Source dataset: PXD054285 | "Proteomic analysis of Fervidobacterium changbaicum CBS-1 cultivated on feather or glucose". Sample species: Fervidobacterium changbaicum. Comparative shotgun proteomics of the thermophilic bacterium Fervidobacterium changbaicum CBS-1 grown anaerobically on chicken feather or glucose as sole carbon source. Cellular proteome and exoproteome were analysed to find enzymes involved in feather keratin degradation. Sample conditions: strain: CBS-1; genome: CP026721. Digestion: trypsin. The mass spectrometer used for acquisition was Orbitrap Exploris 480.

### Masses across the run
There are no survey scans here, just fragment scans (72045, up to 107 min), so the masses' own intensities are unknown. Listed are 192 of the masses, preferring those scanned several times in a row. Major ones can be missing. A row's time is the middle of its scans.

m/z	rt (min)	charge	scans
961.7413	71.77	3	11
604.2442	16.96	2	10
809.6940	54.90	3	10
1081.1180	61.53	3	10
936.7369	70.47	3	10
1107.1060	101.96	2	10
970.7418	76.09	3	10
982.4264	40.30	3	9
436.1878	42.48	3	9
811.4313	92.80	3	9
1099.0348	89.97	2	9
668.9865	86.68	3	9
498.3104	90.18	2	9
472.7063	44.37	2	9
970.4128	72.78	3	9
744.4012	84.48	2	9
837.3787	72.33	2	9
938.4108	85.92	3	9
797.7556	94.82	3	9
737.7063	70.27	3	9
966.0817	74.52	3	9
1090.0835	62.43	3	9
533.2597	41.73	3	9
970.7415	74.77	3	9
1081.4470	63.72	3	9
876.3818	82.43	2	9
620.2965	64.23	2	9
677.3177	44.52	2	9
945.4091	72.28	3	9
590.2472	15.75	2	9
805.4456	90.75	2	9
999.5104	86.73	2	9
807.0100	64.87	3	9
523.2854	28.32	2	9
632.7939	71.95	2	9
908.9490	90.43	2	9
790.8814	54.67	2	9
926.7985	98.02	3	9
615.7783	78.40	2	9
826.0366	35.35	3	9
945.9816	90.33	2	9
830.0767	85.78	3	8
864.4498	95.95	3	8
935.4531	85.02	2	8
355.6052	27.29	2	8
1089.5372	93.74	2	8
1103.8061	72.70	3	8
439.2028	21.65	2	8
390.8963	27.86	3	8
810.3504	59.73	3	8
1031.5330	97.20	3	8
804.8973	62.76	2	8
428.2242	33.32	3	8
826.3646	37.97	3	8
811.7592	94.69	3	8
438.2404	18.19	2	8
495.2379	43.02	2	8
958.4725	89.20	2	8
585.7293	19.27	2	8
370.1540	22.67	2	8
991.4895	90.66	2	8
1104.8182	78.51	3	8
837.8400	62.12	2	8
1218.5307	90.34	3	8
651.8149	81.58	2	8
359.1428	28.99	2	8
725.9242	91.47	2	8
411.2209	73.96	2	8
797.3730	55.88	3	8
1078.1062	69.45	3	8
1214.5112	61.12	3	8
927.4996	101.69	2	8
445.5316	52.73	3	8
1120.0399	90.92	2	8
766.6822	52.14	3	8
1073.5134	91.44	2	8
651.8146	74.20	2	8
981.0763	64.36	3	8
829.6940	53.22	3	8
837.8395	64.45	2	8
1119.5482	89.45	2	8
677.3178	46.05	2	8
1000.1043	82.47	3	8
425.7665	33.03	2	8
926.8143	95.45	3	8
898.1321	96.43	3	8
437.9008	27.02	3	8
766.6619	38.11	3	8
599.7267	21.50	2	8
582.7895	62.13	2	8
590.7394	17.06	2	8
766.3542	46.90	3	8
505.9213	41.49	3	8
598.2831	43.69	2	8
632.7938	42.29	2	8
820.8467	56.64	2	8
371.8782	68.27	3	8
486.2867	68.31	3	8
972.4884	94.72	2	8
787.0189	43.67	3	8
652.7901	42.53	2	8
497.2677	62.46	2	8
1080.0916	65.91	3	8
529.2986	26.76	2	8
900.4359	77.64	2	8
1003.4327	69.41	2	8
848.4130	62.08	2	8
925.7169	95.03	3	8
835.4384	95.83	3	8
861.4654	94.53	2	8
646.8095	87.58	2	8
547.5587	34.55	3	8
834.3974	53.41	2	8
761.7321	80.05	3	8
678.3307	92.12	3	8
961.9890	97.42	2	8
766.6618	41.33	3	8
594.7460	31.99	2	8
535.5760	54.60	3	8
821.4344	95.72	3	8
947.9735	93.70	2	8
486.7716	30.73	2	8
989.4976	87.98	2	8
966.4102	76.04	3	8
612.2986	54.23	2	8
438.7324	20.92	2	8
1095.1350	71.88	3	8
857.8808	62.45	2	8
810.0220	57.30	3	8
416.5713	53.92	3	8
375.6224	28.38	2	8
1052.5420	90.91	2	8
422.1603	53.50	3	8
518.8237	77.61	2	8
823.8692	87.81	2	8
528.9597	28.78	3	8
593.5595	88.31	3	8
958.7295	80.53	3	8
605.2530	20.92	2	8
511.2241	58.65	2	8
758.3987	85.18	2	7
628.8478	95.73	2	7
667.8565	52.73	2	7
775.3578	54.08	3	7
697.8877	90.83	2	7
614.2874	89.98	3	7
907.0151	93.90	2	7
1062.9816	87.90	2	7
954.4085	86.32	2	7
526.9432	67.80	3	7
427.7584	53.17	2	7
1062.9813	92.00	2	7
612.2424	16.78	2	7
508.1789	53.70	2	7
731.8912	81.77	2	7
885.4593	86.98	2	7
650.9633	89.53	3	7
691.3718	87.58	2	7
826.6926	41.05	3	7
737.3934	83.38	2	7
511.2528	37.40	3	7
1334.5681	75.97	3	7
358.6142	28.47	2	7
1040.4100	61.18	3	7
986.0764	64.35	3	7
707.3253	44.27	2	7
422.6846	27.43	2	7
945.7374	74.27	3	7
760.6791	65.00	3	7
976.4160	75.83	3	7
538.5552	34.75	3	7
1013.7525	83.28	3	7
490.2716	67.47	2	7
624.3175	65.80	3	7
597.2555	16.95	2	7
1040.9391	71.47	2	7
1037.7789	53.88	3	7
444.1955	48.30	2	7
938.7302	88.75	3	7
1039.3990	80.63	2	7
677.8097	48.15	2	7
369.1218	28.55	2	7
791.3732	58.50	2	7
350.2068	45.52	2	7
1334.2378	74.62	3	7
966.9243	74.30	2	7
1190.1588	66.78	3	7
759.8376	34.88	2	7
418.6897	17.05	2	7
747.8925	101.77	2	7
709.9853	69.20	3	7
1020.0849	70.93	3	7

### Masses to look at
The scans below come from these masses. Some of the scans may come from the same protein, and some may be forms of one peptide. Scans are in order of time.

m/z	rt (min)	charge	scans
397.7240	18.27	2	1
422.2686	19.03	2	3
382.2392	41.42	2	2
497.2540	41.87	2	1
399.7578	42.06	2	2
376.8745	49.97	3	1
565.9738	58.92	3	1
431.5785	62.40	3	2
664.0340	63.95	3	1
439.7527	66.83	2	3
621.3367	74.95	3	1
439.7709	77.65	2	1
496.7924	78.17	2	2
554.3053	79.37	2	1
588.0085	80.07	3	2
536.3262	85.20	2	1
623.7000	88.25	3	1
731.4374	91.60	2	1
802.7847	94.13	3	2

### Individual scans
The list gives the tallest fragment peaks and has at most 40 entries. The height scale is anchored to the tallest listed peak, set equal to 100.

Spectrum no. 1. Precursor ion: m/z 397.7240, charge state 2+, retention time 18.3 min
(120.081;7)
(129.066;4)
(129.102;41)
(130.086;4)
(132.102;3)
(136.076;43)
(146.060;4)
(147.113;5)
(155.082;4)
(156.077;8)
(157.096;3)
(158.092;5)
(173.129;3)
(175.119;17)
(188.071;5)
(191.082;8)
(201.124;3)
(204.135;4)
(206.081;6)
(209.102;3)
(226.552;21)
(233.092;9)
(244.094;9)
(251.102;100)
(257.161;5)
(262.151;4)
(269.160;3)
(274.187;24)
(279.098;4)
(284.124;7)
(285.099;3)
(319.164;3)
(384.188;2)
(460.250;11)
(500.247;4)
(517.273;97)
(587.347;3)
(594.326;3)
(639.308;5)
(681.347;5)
Ion assignments: 147.11: y1 +K | 204.14: y2 +G | 319.16: y3 +D | 594.33: y5 +FK | 201.12: b2 +LS | 129.10: y1-H2O | 130.09: y1-NH3 | 173.13: a2 | 120.08: imm(F)
Possible peptides: {"LSFKDGK": "more likely than not"}

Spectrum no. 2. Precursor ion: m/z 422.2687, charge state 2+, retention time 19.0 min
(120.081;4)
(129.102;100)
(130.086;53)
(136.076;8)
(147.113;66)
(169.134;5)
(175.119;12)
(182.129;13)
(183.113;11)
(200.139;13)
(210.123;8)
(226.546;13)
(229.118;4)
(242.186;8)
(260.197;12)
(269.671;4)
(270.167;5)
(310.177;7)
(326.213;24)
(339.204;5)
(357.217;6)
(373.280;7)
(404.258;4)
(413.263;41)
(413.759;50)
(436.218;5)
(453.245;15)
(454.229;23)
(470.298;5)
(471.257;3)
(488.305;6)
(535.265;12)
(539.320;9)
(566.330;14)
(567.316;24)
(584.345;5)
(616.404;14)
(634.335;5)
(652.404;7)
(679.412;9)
Ion assignments: 147.11: y1 +K | 260.20: y2 +I | 373.28: y3 +I | 488.31: y4 +D | 616.40: y5 +K | 471.26: b4 | 584.35: b5 +I | 129.10: y1-H2O | 130.09: y1-NH3 | 242.19: y2-H2O | 470.30: y4-H2O | 210.12: b2-H2O | 339.20: b3-NH3 | 453.25: b4-H2O | 454.23: b4-NH3 | 566.33: b5-H2O | 567.32: b5-NH3 | 679.41: b6-H2O | 200.14: a2 | 413.26: parent-H2O(2+) | 413.76: parent-NH3(2+) | 229.12: int(DI)
Possible peptides: {"QVKDIIK": "almost certain"}

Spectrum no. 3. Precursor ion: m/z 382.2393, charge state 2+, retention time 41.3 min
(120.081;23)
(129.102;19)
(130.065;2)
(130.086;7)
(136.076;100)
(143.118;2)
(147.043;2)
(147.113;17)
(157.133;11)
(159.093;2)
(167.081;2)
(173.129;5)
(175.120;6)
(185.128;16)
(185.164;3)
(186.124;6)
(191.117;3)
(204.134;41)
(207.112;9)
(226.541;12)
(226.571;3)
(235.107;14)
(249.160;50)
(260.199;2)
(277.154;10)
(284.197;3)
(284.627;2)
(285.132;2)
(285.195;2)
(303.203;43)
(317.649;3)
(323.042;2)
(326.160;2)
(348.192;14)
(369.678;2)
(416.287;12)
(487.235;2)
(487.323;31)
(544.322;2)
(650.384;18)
Ion assignments: 147.11: y1 +K | 204.13: y2 +G | 303.20: y3 +V | 416.29: y4 +I | 487.32: y5 +A | 650.38: y6 +Y | 277.15: b2 +LY | 348.19: b3 +A | 129.10: y1-H2O | 130.09: y1-NH3 | 186.12: y2-H2O | 249.16: a2 | 157.13: int(AI-CO) | 185.13: int(AI) | 207.11: int(YA-CO) | 235.11: int(YA) | 284.20: int(AIV) | 136.08: imm(Y)
Possible peptides: {"LYAIVGK": "almost certain"}

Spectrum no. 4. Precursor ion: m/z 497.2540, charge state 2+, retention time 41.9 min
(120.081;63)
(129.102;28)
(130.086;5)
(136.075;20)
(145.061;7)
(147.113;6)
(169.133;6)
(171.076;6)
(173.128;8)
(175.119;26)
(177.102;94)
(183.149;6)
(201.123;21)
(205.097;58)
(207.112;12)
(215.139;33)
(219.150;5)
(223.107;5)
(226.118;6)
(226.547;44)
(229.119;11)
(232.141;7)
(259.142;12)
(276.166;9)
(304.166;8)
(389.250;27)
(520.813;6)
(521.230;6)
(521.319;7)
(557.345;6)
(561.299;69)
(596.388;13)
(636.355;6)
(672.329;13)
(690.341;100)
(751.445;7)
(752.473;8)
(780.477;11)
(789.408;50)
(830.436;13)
Ion assignments: 175.12: y1 +R | 276.17: y2 +T | 389.25: y3 +I | 561.30: y5 +GD | 690.34: y6 +E | 789.41: y7 +V | 205.10: b2 +GF | 304.17: b3 +V | 259.14: y2-NH3 | 672.33: y6-H2O | 177.10: a2 | 201.12: int(VE-CO) | 215.14: int(IT) | 229.12: int(VE) | 120.08: imm(F)
Possible peptides: {"GFVEGDITR": "almost certain"}

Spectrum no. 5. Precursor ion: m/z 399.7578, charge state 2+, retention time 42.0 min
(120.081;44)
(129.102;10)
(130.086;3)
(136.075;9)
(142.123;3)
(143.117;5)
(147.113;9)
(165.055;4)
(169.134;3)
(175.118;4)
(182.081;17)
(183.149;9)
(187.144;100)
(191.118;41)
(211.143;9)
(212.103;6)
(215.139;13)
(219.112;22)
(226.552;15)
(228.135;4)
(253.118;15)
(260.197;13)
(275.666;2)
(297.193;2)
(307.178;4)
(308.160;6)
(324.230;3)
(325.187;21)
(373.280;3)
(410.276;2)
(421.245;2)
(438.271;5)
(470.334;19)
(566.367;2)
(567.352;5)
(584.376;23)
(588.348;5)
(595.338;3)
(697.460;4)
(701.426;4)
Ion assignments: 147.11: y1 +K | 260.20: y2 +I | 373.28: y3 +I | 470.33: y4 +P | 584.38: y5 +N | 697.46: y6 +L | 215.14: b2 +TL | 129.10: y1-H2O | 130.09: y1-NH3 | 567.35: y5-NH3 | 187.14: a2 | 183.15: int(PI-CO) | 211.14: int(PI) | 212.10: int(NP) | 228.14: int(LN) | 324.23: int(PII) | 325.19: int(LNP) | 438.27: int(LNPI)
Possible peptides: {"TLNPIIK": "almost certain"}

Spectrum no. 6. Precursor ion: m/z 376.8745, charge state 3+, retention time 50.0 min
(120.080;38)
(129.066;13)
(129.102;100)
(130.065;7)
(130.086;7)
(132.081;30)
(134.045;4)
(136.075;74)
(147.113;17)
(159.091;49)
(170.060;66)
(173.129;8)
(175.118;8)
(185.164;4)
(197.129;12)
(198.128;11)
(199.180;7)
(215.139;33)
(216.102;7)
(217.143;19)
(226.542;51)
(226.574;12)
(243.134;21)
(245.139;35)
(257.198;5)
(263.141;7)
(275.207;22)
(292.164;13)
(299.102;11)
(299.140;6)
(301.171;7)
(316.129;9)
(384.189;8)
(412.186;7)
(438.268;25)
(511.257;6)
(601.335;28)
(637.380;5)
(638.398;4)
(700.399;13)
Ion assignments: 147.11: y1 +K | 275.21: y2 +K | 438.27: y3 +Y | 601.34: y4 +Y | 301.17: y4(2+) | 700.40: y5 +V | 316.13: b2 +WE | 129.10: y1-H2O | 130.09: y1-NH3 | 257.20: y2-H2O | 136.08: imm(Y) | 159.09: imm(W)
Possible peptides: {"WEIVYYKK": "almost certain"}

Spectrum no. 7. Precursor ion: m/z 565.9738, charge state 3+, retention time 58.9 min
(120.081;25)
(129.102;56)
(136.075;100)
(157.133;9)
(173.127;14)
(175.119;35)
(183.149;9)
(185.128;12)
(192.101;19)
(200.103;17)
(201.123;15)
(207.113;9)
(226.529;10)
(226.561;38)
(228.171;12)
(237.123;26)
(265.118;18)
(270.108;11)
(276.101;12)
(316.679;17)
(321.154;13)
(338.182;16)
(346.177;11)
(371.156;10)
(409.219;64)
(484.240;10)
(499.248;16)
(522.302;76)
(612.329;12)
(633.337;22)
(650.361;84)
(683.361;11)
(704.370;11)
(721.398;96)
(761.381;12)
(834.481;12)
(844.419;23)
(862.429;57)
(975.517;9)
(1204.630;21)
Ion assignments: 175.12: y1 +R | 338.18: y2 +Y | 409.22: y3 +A | 522.30: y4 +I | 650.36: y5 +Q | 721.40: y6 +A | 834.48: y7 +L | 1204.63: y11 | 265.12: b2 +YT | 761.38: b7 | 862.43: b8 +T | 975.52: b9 +L | 321.15: y2-NH3 | 633.34: y5-NH3 | 704.37: y6-NH3 | 346.18: b3-H2O | 844.42: b8-H2O | 237.12: a2 | 157.13: int(LA-CO) | 173.13: int(TV-CO) | 185.13: int(LA) | 200.10: int(AQ) | 201.12: int(TV) | 228.17: int(VK) | 270.11: int(PGD) | 371.16: int(PGDT) | 484.24: int(PGDTL) | 136.08: imm(Y)
Possible peptides: {"YTVKPGDTLAQIAYR": "almost certain"}

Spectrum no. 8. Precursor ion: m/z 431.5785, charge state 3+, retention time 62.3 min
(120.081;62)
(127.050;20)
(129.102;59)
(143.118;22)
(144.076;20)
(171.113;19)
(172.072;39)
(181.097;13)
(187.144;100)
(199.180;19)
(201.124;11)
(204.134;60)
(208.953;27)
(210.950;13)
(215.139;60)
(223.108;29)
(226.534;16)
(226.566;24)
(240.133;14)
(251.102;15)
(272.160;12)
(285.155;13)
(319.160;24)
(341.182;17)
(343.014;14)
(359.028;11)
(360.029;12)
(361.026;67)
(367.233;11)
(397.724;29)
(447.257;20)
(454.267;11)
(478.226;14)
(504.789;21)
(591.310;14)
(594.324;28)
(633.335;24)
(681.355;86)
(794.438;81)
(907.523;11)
Ion assignments: 204.13: y2 +GK | 319.16: y3 +D | 447.26: y4 +K | 594.32: y5 +F | 681.36: y6 +S | 341.18: y6(2+) | 794.44: y7 +L | 397.72: y7(2+) | 907.52: y8 +L | 454.27: y8(2+) | 504.79: y9(2+) +T | 172.07: b2 +NG | 285.16: b3 +L | 129.10: y1-H2O | 144.08: a2 | 143.12: int(GL-CO) | 171.11: int(GL) | 187.14: int(LT-CO) | 201.12: int(LS) | 215.14: int(LT) | 272.16: int(GLT) | 478.23: int(SFKD) | 120.08: imm(F)
Possible peptides: {"NGLTLLSFKDGK": "almost certain"}

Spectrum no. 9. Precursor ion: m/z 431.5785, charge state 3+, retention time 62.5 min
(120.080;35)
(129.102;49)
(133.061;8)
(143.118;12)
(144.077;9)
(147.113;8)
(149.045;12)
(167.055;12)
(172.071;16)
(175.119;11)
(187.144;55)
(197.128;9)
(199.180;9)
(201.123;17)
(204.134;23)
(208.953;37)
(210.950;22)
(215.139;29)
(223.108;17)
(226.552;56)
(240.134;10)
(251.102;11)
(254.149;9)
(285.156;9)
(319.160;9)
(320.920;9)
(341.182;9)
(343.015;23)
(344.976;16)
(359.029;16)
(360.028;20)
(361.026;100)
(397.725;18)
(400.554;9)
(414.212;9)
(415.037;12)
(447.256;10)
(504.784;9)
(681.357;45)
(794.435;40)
The same precursor as scan 8 and at about the same time. The peaks in common include that scan's y2, y3, y4, y6, y6(2+), y7, y7(2+) and y9(2+).
Ion assignments: 147.11: y1 +K | 204.13: y2 +G | 319.16: y3 +D | 447.26: y4 +K | 681.36: y6 +SF | 341.18: y6(2+) | 794.44: y7 +L | 397.73: y7(2+) | 504.78: y9(2+) +TL | 172.07: b2 +NG | 285.16: b3 +L | 129.10: y1-H2O | 144.08: a2 | 120.08: imm(F)
Possible peptides: {"NGLTLLSFKDGK": "almost certain"}

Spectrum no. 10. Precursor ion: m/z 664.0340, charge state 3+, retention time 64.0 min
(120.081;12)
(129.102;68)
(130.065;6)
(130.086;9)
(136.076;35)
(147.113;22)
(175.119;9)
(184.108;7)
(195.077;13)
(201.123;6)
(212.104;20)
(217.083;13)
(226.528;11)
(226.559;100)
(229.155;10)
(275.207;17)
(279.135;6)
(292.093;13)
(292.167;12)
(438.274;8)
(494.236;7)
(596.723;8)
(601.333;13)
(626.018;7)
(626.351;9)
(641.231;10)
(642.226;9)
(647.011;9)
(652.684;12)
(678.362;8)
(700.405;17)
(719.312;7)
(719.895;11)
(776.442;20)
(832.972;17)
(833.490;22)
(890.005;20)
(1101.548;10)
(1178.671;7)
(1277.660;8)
Against scan 6, the neutral mass is about 861.48 Da heavier. The peaks in common include scan 6's y1, y2, y3, y4 and y5.
Ion assignments: 147.11: y1 +K | 275.21: y2 +K | 438.27: y3 +Y | 601.33: y4 +Y | 700.41: y5 +V | 719.90: y11(2+) | 776.44: y12(2+) +I | 832.97: y13(2+) +L | 890.01: y14(2+) +N | 626.02: y15(3+) +P | 212.10: b2 +NP | 129.10: y1-H2O | 130.09: y1-NH3 | 195.08: b2-NH3 | 184.11: a2 | 136.08: imm(Y) | 626.35: y15(3+) M+1
Possible peptides: {"NPNLIRPGWEIVYYKK": "almost certain"}

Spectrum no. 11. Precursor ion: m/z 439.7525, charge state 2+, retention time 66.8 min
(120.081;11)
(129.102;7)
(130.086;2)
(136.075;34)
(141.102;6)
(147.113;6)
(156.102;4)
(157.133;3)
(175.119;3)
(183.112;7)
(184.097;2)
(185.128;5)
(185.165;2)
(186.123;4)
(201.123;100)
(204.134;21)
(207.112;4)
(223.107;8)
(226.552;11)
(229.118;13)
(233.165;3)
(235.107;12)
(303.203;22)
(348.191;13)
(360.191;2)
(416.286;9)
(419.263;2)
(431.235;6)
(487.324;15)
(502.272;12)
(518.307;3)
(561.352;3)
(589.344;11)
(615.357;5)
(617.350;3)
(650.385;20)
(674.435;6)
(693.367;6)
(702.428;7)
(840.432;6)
Against scan 3, this peptide measures about 115.03 Da heavier. Recurring here: scan 3's y1, y2, y3, y4, y5 and y6.
Ion assignments: 147.11: y1 +K | 204.13: y2 +G | 303.20: y3 +V | 416.29: y4 +I | 487.32: y5 +A | 650.39: y6 +Y | 229.12: b2 +DL | 129.10: y1-H2O | 130.09: y1-NH3 | 186.12: y2-H2O | 201.12: a2 | 431.24: parent-NH3(2+) | 157.13: int(AI-CO) | 185.13: int(AI) | 207.11: int(YA-CO) | 235.11: int(YA) | 348.19: int(LYA) | 136.08: imm(Y)
Possible peptides: {"DLYAIVGK": "almost certain"}

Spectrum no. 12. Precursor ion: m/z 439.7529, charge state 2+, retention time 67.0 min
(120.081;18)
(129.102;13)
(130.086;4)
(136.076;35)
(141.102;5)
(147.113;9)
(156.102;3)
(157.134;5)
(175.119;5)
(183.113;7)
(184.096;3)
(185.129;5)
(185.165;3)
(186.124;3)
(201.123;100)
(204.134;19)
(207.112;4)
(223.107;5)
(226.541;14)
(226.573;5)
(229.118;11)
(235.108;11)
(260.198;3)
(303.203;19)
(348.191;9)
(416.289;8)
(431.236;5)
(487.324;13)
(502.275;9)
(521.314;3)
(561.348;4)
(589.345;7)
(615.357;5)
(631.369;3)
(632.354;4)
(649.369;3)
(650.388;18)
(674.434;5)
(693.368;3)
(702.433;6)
Same precursor as scan 11 and at about the same time. Shared peaks include scan 11's b2, y1, y2, y3, y4, y5 and y6.
Ion assignments: 147.11: y1 +K | 204.13: y2 +G | 303.20: y3 +V | 416.29: y4 +I | 487.32: y5 +A | 650.39: y6 +Y | 229.12: b2 +DL | 129.10: y1-H2O | 130.09: y1-NH3 | 186.12: y2-H2O | 201.12: a2 | 431.24: parent-NH3(2+) | 157.13: int(AI-CO) | 185.13: int(AI) | 207.11: int(YA-CO) | 235.11: int(YA) | 348.19: int(LYA) | 136.08: imm(Y)
Possible peptides: {"DLYAIVGK": "almost certain"}

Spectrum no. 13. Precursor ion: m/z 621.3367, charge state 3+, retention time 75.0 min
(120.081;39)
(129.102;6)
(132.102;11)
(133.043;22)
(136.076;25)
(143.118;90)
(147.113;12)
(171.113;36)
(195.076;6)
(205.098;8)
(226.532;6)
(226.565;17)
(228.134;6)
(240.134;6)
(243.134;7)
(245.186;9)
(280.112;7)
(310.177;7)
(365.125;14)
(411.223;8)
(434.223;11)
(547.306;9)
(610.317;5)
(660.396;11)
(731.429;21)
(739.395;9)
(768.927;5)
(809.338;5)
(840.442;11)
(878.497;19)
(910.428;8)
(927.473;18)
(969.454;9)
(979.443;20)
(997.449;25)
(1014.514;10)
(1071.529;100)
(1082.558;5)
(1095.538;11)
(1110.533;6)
Relative to scan 10, this peptide measures about 128.09 Da lighter. The peaks in common include scan 10's y1. Moved by the same mass, divided by the ion's charge: scan 10's y3 to 310.18 (y2 here), y13(2+) to 768.93 (y12(2+) here).
Ion assignments: 147.11: y1 +K | 310.18: y2 +Y | 768.93: y12(2+) | 129.10: y1-H2O | 195.08: b2-NH3 | 136.08: imm(Y)
Possible peptides: {"NPNLIRPGWEIVYYK": "about even"}
Likely also present: FGC(+57.02)FALIEASK (2+), giving 205.10: b2 | 365.13: b3 | 434.22: y4 | 547.31: y5 | 660.40: y6 | 731.43: y7 | 878.50: y8

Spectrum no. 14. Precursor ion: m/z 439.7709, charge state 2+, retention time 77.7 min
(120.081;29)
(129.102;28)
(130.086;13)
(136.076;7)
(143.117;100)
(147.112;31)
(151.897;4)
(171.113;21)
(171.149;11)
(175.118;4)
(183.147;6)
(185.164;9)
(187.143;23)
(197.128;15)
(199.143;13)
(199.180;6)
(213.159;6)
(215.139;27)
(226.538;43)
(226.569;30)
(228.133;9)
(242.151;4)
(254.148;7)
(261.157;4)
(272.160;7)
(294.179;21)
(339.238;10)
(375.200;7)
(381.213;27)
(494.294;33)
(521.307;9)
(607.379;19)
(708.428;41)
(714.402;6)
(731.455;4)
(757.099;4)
Ion assignments: 147.11: y1 +K | 294.18: y2 +F | 381.21: y3 +S | 494.29: y4 +L | 607.38: y5 +L | 708.43: y6 +T | 171.11: b2 +GL | 272.16: b3 +T | 129.10: y1-H2O | 130.09: y1-NH3 | 254.15: b3-H2O | 143.12: a2 | 187.14: int(LT-CO) | 197.13: int(LT-H2O) | 215.14: int(LT) | 120.08: imm(F)
Possible peptides: {"GLTLLSFK": "almost certain"}

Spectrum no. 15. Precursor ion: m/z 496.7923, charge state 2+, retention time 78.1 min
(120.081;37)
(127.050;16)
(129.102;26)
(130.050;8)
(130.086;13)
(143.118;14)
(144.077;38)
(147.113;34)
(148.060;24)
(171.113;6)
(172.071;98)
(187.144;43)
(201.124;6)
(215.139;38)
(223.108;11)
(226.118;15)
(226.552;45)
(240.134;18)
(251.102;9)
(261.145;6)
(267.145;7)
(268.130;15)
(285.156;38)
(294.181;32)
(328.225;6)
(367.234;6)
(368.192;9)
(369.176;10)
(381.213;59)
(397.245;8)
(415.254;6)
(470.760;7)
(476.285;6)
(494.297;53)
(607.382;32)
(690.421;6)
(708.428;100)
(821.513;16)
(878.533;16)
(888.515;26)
Relative to scan 14, the neutral mass is about 114.04 Da heavier. The peaks in common include that scan's y1, y2, y3, y4, y5 and y6. Moved by the same mass: scan 14's b2 to 285.16 (b3 here).
Ion assignments: 147.11: y1 +K | 294.18: y2 +F | 381.21: y3 +S | 494.30: y4 +L | 607.38: y5 +L | 708.43: y6 +T | 821.51: y7 +L | 878.53: y8 +G | 172.07: b2 +NG | 285.16: b3 +L | 129.10: y1-H2O | 130.09: y1-NH3 | 476.29: y4-H2O | 690.42: y6-H2O | 267.15: b3-H2O | 268.13: b3-NH3 | 368.19: b4-H2O | 369.18: b4-NH3 | 144.08: a2 | 143.12: int(GL-CO) | 171.11: int(GL) | 187.14: int(LT-CO) | 201.12: int(LS) | 215.14: int(LT) | 328.23: int(LTL) | 415.25: int(TLLS) | 120.08: imm(F)
Possible peptides: {"NGLTLLSFK": "almost certain"}

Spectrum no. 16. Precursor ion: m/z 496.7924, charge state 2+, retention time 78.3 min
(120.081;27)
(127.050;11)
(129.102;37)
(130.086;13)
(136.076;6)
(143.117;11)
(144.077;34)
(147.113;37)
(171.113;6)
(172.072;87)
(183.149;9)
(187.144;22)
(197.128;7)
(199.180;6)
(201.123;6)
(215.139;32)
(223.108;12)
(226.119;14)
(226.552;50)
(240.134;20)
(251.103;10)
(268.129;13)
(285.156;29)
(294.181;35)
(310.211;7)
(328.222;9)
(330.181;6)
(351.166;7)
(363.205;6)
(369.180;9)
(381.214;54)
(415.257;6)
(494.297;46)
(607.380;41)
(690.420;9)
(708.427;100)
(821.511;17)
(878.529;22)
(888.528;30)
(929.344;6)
The same precursor as scan 15 and at about the same time. Shared peaks include scan 15's y1, y2, y3, y4, y5, y6, y7 and y8.
Ion assignments: 147.11: y1 +K | 294.18: y2 +F | 381.21: y3 +S | 494.30: y4 +L | 607.38: y5 +L | 708.43: y6 +T | 821.51: y7 +L | 878.53: y8 +G | 172.07: b2 +NG | 285.16: b3 +L | 129.10: y1-H2O | 130.09: y1-NH3 | 363.21: y3-H2O | 690.42: y6-H2O | 268.13: b3-NH3 | 369.18: b4-NH3 | 144.08: a2 | 143.12: int(GL-CO) | 171.11: int(GL) | 187.14: int(LT-CO) | 197.13: int(LT-H2O) | 201.12: int(LS) | 215.14: int(LT) | 310.21: int(LTL-H2O) | 328.22: int(LTL) | 415.26: int(TLLS) | 120.08: imm(F)
Possible peptides: {"NGLTLLSFK": "almost certain"}

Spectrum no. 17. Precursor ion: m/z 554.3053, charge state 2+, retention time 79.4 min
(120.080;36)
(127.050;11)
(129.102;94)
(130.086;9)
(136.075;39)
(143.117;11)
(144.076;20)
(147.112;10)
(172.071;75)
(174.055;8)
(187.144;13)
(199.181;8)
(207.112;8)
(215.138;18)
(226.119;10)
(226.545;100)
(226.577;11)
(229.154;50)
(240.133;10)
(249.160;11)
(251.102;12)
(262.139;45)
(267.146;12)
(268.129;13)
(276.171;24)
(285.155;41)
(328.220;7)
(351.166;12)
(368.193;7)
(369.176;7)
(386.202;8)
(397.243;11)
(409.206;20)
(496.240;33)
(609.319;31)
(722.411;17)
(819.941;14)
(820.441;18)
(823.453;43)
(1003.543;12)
Relative to scan 16, this peptide measures about 115.03 Da heavier. Shared peaks include that scan's b2 and b3. Shifted by that mass: that scan's y1 to 262.14 (y2 here), y2 to 409.21 (y3 here), y3 to 496.24 (y4 here), y4 to 609.32 (y5 here), y5 to 722.41 (y6 here).
Ion assignments: 262.14: y2 +KD | 409.21: y3 +F | 496.24: y4 +S | 609.32: y5 +L | 722.41: y6 +L | 823.45: y7 +T | 172.07: b2 +NG | 285.16: b3 +L | 386.20: b4 +T | 267.15: b3-H2O | 268.13: b3-NH3 | 368.19: b4-H2O | 369.18: b4-NH3 | 144.08: a2 | 187.14: int(LT-CO) | 215.14: int(LT) | 276.17: int(FK) | 328.22: int(LTL) | 120.08: imm(F)
Possible peptides: {"NGLTLLSFKD": "almost certain"}

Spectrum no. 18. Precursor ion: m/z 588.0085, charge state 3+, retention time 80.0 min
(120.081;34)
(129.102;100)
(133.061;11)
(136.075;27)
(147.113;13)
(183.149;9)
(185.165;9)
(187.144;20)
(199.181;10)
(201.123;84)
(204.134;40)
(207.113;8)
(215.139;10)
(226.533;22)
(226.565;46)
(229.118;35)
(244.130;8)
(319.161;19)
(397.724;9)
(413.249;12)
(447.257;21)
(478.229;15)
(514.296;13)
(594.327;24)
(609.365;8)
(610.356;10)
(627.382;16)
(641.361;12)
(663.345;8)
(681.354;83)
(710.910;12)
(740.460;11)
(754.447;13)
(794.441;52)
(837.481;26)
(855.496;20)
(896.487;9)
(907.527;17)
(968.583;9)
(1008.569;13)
Compared with scan 8, this peptide measures about 469.29 Da heavier. The peaks in common include scan 8's y2, y3, y4, y5, y6, y7, y7(2+) and y8. Moved by the same mass: that scan's b2 to 641.36 (b6 here), b3 to 754.45 (b7 here).
Ion assignments: 147.11: y1 +K | 204.13: y2 +G | 319.16: y3 +D | 447.26: y4 +K | 594.33: y5 +F | 681.35: y6 +S | 794.44: y7 +L | 397.72: y7(2+) | 907.53: y8 +L | 1008.57: y9 +T | 710.91: y13(2+) | 229.12: b2 +DI | 641.36: b6 | 754.45: b7 +L | 855.50: b8 +T | 968.58: b9 +L | 129.10: y1-H2O | 663.35: y6-H2O | 837.48: b8-H2O | 201.12: a2 | 187.14: int(LT-CO) | 215.14: int(LT) | 244.13: int(KD) | 413.25: int(IKNG) | 478.23: int(SFKD) | 120.08: imm(F)
Possible peptides: {"DIIKNGLTLLSFKDGK": "almost certain"}

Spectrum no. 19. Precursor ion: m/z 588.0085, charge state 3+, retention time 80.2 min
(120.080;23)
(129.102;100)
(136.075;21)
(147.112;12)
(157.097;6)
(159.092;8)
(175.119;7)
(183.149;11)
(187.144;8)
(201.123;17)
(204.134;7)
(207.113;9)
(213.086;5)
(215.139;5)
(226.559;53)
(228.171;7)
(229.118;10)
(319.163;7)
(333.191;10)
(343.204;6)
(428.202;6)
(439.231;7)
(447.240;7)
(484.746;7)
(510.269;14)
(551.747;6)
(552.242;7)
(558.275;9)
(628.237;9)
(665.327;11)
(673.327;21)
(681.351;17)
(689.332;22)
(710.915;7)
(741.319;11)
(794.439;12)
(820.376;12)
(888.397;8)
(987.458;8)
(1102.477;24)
The same precursor as scan 18 and at about the same time. Recurring here: that scan's b2, y1, y2, y3, y6, y7 and y13(2+).
Ion assignments: 147.11: y1 +K | 204.13: y2 +G | 319.16: y3 +D | 681.35: y6 +SFK | 794.44: y7 +L | 710.92: y13(2+) | 229.12: b2 +DI | 129.10: y1-H2O | 201.12: a2 | 120.08: imm(F)
Possible peptides: {"DIIKNGLTLLSFKDGK": "highly likely"}

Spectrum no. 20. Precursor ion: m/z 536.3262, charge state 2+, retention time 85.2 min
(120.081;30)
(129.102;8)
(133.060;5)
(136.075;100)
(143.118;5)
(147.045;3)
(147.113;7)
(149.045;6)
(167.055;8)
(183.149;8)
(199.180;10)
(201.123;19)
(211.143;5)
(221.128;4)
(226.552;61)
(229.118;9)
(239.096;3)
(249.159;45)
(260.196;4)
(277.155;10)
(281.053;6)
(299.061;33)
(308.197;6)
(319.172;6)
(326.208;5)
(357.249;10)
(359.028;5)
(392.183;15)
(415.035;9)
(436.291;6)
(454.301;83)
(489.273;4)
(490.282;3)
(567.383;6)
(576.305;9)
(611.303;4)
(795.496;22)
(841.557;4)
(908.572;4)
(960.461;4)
Ion assignments: 147.11: y1 +K | 260.20: y2 +L | 357.25: y3 +P | 454.30: y4 +P | 567.38: y5 +I | 795.50: y7 +DL | 908.57: y8 +L | 277.16: b2 +YL | 392.18: b3 +D | 129.10: y1-H2O | 436.29: y4-H2O | 249.16: a2 | 183.15: int(IP-CO) | 201.12: int(LD-CO) | 211.14: int(IP) | 229.12: int(LD) | 308.20: int(IPP) | 136.08: imm(Y)
Possible peptides: {"YLDLIPPLK": "almost certain"}

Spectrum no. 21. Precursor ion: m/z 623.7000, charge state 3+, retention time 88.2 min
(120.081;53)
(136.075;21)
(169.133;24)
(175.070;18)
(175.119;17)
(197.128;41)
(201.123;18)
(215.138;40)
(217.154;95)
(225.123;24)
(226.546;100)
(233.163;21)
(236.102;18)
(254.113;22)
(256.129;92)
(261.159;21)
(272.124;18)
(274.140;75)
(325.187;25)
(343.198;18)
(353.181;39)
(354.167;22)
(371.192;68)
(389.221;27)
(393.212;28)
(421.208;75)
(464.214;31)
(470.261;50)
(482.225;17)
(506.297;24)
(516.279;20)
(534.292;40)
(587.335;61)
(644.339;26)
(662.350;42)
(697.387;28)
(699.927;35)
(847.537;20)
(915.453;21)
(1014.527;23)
Ion assignments: 847.54: y7 | 699.93: y12(2+) | 225.12: b2-H2O | 354.17: b3-H2O | 215.14: a2 | 120.08: imm(F)
Possible peptides: {"ELEVPVQNILFAQIKK": "about even"}

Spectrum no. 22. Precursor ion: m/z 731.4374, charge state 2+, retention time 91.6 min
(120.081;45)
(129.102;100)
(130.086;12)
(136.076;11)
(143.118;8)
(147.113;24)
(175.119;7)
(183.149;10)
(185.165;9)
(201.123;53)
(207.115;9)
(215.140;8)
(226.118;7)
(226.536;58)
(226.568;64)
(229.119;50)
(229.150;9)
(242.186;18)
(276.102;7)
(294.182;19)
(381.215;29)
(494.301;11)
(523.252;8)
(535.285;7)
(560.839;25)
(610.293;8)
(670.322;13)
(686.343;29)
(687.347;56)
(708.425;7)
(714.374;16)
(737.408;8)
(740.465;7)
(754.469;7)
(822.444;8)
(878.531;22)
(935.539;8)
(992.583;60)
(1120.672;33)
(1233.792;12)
Relative to scan 18, this peptide measures about 300.14 Da lighter. The peaks in common include that scan's b2 and y1. Shifted by that mass, divided by the ion's charge: that scan's y5 to 294.18 (y2 here), y6 to 381.22 (y3 here), y7 to 494.30 (y4 here), y9 to 708.43 (y6 here), y13(2+) to 560.84 (y10(2+) here).
Ion assignments: 147.11: y1 +K | 294.18: y2 +F | 381.22: y3 +S | 494.30: y4 +L | 708.43: y6 +TL | 878.53: y8 +GL | 992.58: y9 +N | 1120.67: y10 +K | 560.84: y10(2+) | 229.12: b2 +DI | 129.10: y1-H2O | 130.09: y1-NH3 | 737.41: b7-NH3 | 201.12: a2 | 215.14: int(LT) | 242.19: int(IK) | 120.08: imm(F)
Possible peptides: {"DIIKNGLTLLSFK": "almost certain"}

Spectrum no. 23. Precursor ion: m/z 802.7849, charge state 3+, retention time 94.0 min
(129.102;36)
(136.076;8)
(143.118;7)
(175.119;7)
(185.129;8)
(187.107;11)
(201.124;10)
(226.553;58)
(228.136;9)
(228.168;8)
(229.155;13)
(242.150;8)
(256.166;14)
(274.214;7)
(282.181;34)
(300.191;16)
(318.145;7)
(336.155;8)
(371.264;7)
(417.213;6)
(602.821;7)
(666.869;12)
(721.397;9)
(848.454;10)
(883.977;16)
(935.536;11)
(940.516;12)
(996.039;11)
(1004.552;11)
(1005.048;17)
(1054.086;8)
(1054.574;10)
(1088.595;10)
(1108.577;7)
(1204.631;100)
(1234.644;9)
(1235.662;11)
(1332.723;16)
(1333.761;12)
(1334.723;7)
Compared with scan 7, the neutral mass is about 710.43 Da heavier. Shared peaks include scan 7's y1, y6 and y11.
Ion assignments: 175.12: y1 +R | 721.40: y6 | 935.54: y8 +TL | 1204.63: y11 +PGD | 602.82: y11(2+) | 1332.72: y12 +K | 666.87: y12(2+) | 848.45: y15(2+) +YTV | 883.98: y16(2+) +A | 940.52: y17(2+) +L | 1004.55: y18(2+) +Q | 1054.09: y19(2+) +V | 187.11: b2 +VS | 300.19: b3 +L | 996.04: y18-NH3(2+) | 282.18: b3-H2O | 185.13: int(LA) | 201.12: int(SL) | 228.14: int(VQ) | 242.15: int(QL) | 318.15: int(AYT-H2O) | 336.16: int(AYT) | 136.08: imm(Y) | 1005.05: y18(2+) M+1
Possible peptides: {"VSLVQLAYTVKPGDTLAQIAYR": "almost certain"}

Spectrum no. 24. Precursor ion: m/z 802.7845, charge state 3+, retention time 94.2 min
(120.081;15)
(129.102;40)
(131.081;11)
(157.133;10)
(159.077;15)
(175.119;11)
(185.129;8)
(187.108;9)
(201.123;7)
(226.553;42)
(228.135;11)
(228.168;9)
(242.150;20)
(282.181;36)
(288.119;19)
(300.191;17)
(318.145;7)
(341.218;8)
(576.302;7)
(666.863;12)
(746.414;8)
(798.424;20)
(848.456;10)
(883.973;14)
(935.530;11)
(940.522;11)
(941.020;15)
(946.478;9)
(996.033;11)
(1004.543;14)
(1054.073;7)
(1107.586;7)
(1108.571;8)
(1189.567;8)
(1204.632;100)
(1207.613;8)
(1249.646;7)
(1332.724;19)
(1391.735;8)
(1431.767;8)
Same precursor as scan 23 and at about the same time. The peaks in common include that scan's y11, y12, y12(2+), y15(2+), y16(2+), y17(2+), y18(2+) and y19(2+).
Ion assignments: 175.12: y1 +R | 935.53: y8 | 1107.59: y10 +GD | 1204.63: y11 +P | 1332.72: y12 +K | 666.86: y12(2+) | 848.46: y15(2+) +YTV | 883.97: y16(2+) +A | 940.52: y17(2+) +L | 1004.54: y18(2+) +Q | 1054.07: y19(2+) +V | 187.11: b2 +VS | 300.19: b3 +L | 996.03: y18-NH3(2+) | 282.18: b3-H2O | 157.13: int(LA-CO) | 185.13: int(LA) | 201.12: int(SL) | 228.14: int(VQ) | 242.15: int(QL) | 341.22: int(LVQ) | 941.02: y17(2+) M+1
Possible peptides: {"VSLVQLAYTVKPGDTLAQIAYR": "almost certain"}

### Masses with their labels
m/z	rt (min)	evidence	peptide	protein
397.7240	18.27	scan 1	LSFKDGK (uncertain)	LysM peptidoglycan-binding domain-containing protein (A0ABX5QQW4), if the peptide is right
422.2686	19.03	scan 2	QVKDIIK	LysM peptidoglycan-binding domain-containing protein (A0ABX5QQW4)
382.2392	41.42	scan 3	LYAIVGK	LysM peptidoglycan-binding domain-containing protein (A0ABX5QQW4)
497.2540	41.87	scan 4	GFVEGDITR	LysM peptidoglycan-binding domain-containing protein (A0ABX5QQW4)
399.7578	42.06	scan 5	TLNPIIK	LysM peptidoglycan-binding domain-containing protein (A0ABX5QQW4)
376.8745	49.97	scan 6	WEIVYYKK	LysM peptidoglycan-binding domain-containing protein (A0ABX5QQW4)
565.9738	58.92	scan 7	YTVKPGDTLAQIAYR	LysM peptidoglycan-binding domain-containing protein (A0ABX5QQW4)
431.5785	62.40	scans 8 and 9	NGLTLLSFKDGK	LysM peptidoglycan-binding domain-containing protein (A0ABX5QQW4)
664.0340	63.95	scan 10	NPNLIRPGWEIVYYKK	LysM peptidoglycan-binding domain-containing protein (A0ABX5QQW4)
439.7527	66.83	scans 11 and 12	DLYAIVGK	LysM peptidoglycan-binding domain-containing protein (A0ABX5QQW4)
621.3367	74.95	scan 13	NPNLIRPGWEIVYYK (uncertain)	LysM peptidoglycan-binding domain-containing protein (A0ABX5QQW4), if the peptide is right
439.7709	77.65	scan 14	GLTLLSFK	LysM peptidoglycan-binding domain-containing protein (A0ABX5QQW4)
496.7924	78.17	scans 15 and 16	NGLTLLSFK	LysM peptidoglycan-binding domain-containing protein (A0ABX5QQW4)
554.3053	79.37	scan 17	NGLTLLSFKD	LysM peptidoglycan-binding domain-containing protein (A0ABX5QQW4)
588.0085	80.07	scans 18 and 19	DIIKNGLTLLSFKDGK	LysM peptidoglycan-binding domain-containing protein (A0ABX5QQW4)
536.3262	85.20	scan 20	YLDLIPPLK	LysM peptidoglycan-binding domain-containing protein (A0ABX5QQW4)
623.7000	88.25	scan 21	ELEVPVQNILFAQIKK (uncertain)	LysM peptidoglycan-binding domain-containing protein (A0ABX5QQW4), if the peptide is right
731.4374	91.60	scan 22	DIIKNGLTLLSFK	LysM peptidoglycan-binding domain-containing protein (A0ABX5QQW4)
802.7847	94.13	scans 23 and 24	VSLVQLAYTVKPGDTLAQIAYR	LysM peptidoglycan-binding domain-containing protein (A0ABX5QQW4)

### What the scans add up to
- Scans 2, 3, 4, 5, 6, 7, 8, 9, 10, 11, 12, 14, 15, 16, 17, 18, 19, 20, 22, 23 and 24: 16 peptides of LysM peptidoglycan-binding domain-containing protein (CBS1_02480, A0ABX5QQW4). These scans cover residues 374-382, 384-391, 404-422, 523-544 and 563-594 of its 600 residues. Scans 1, 13 and 21 may belong here too.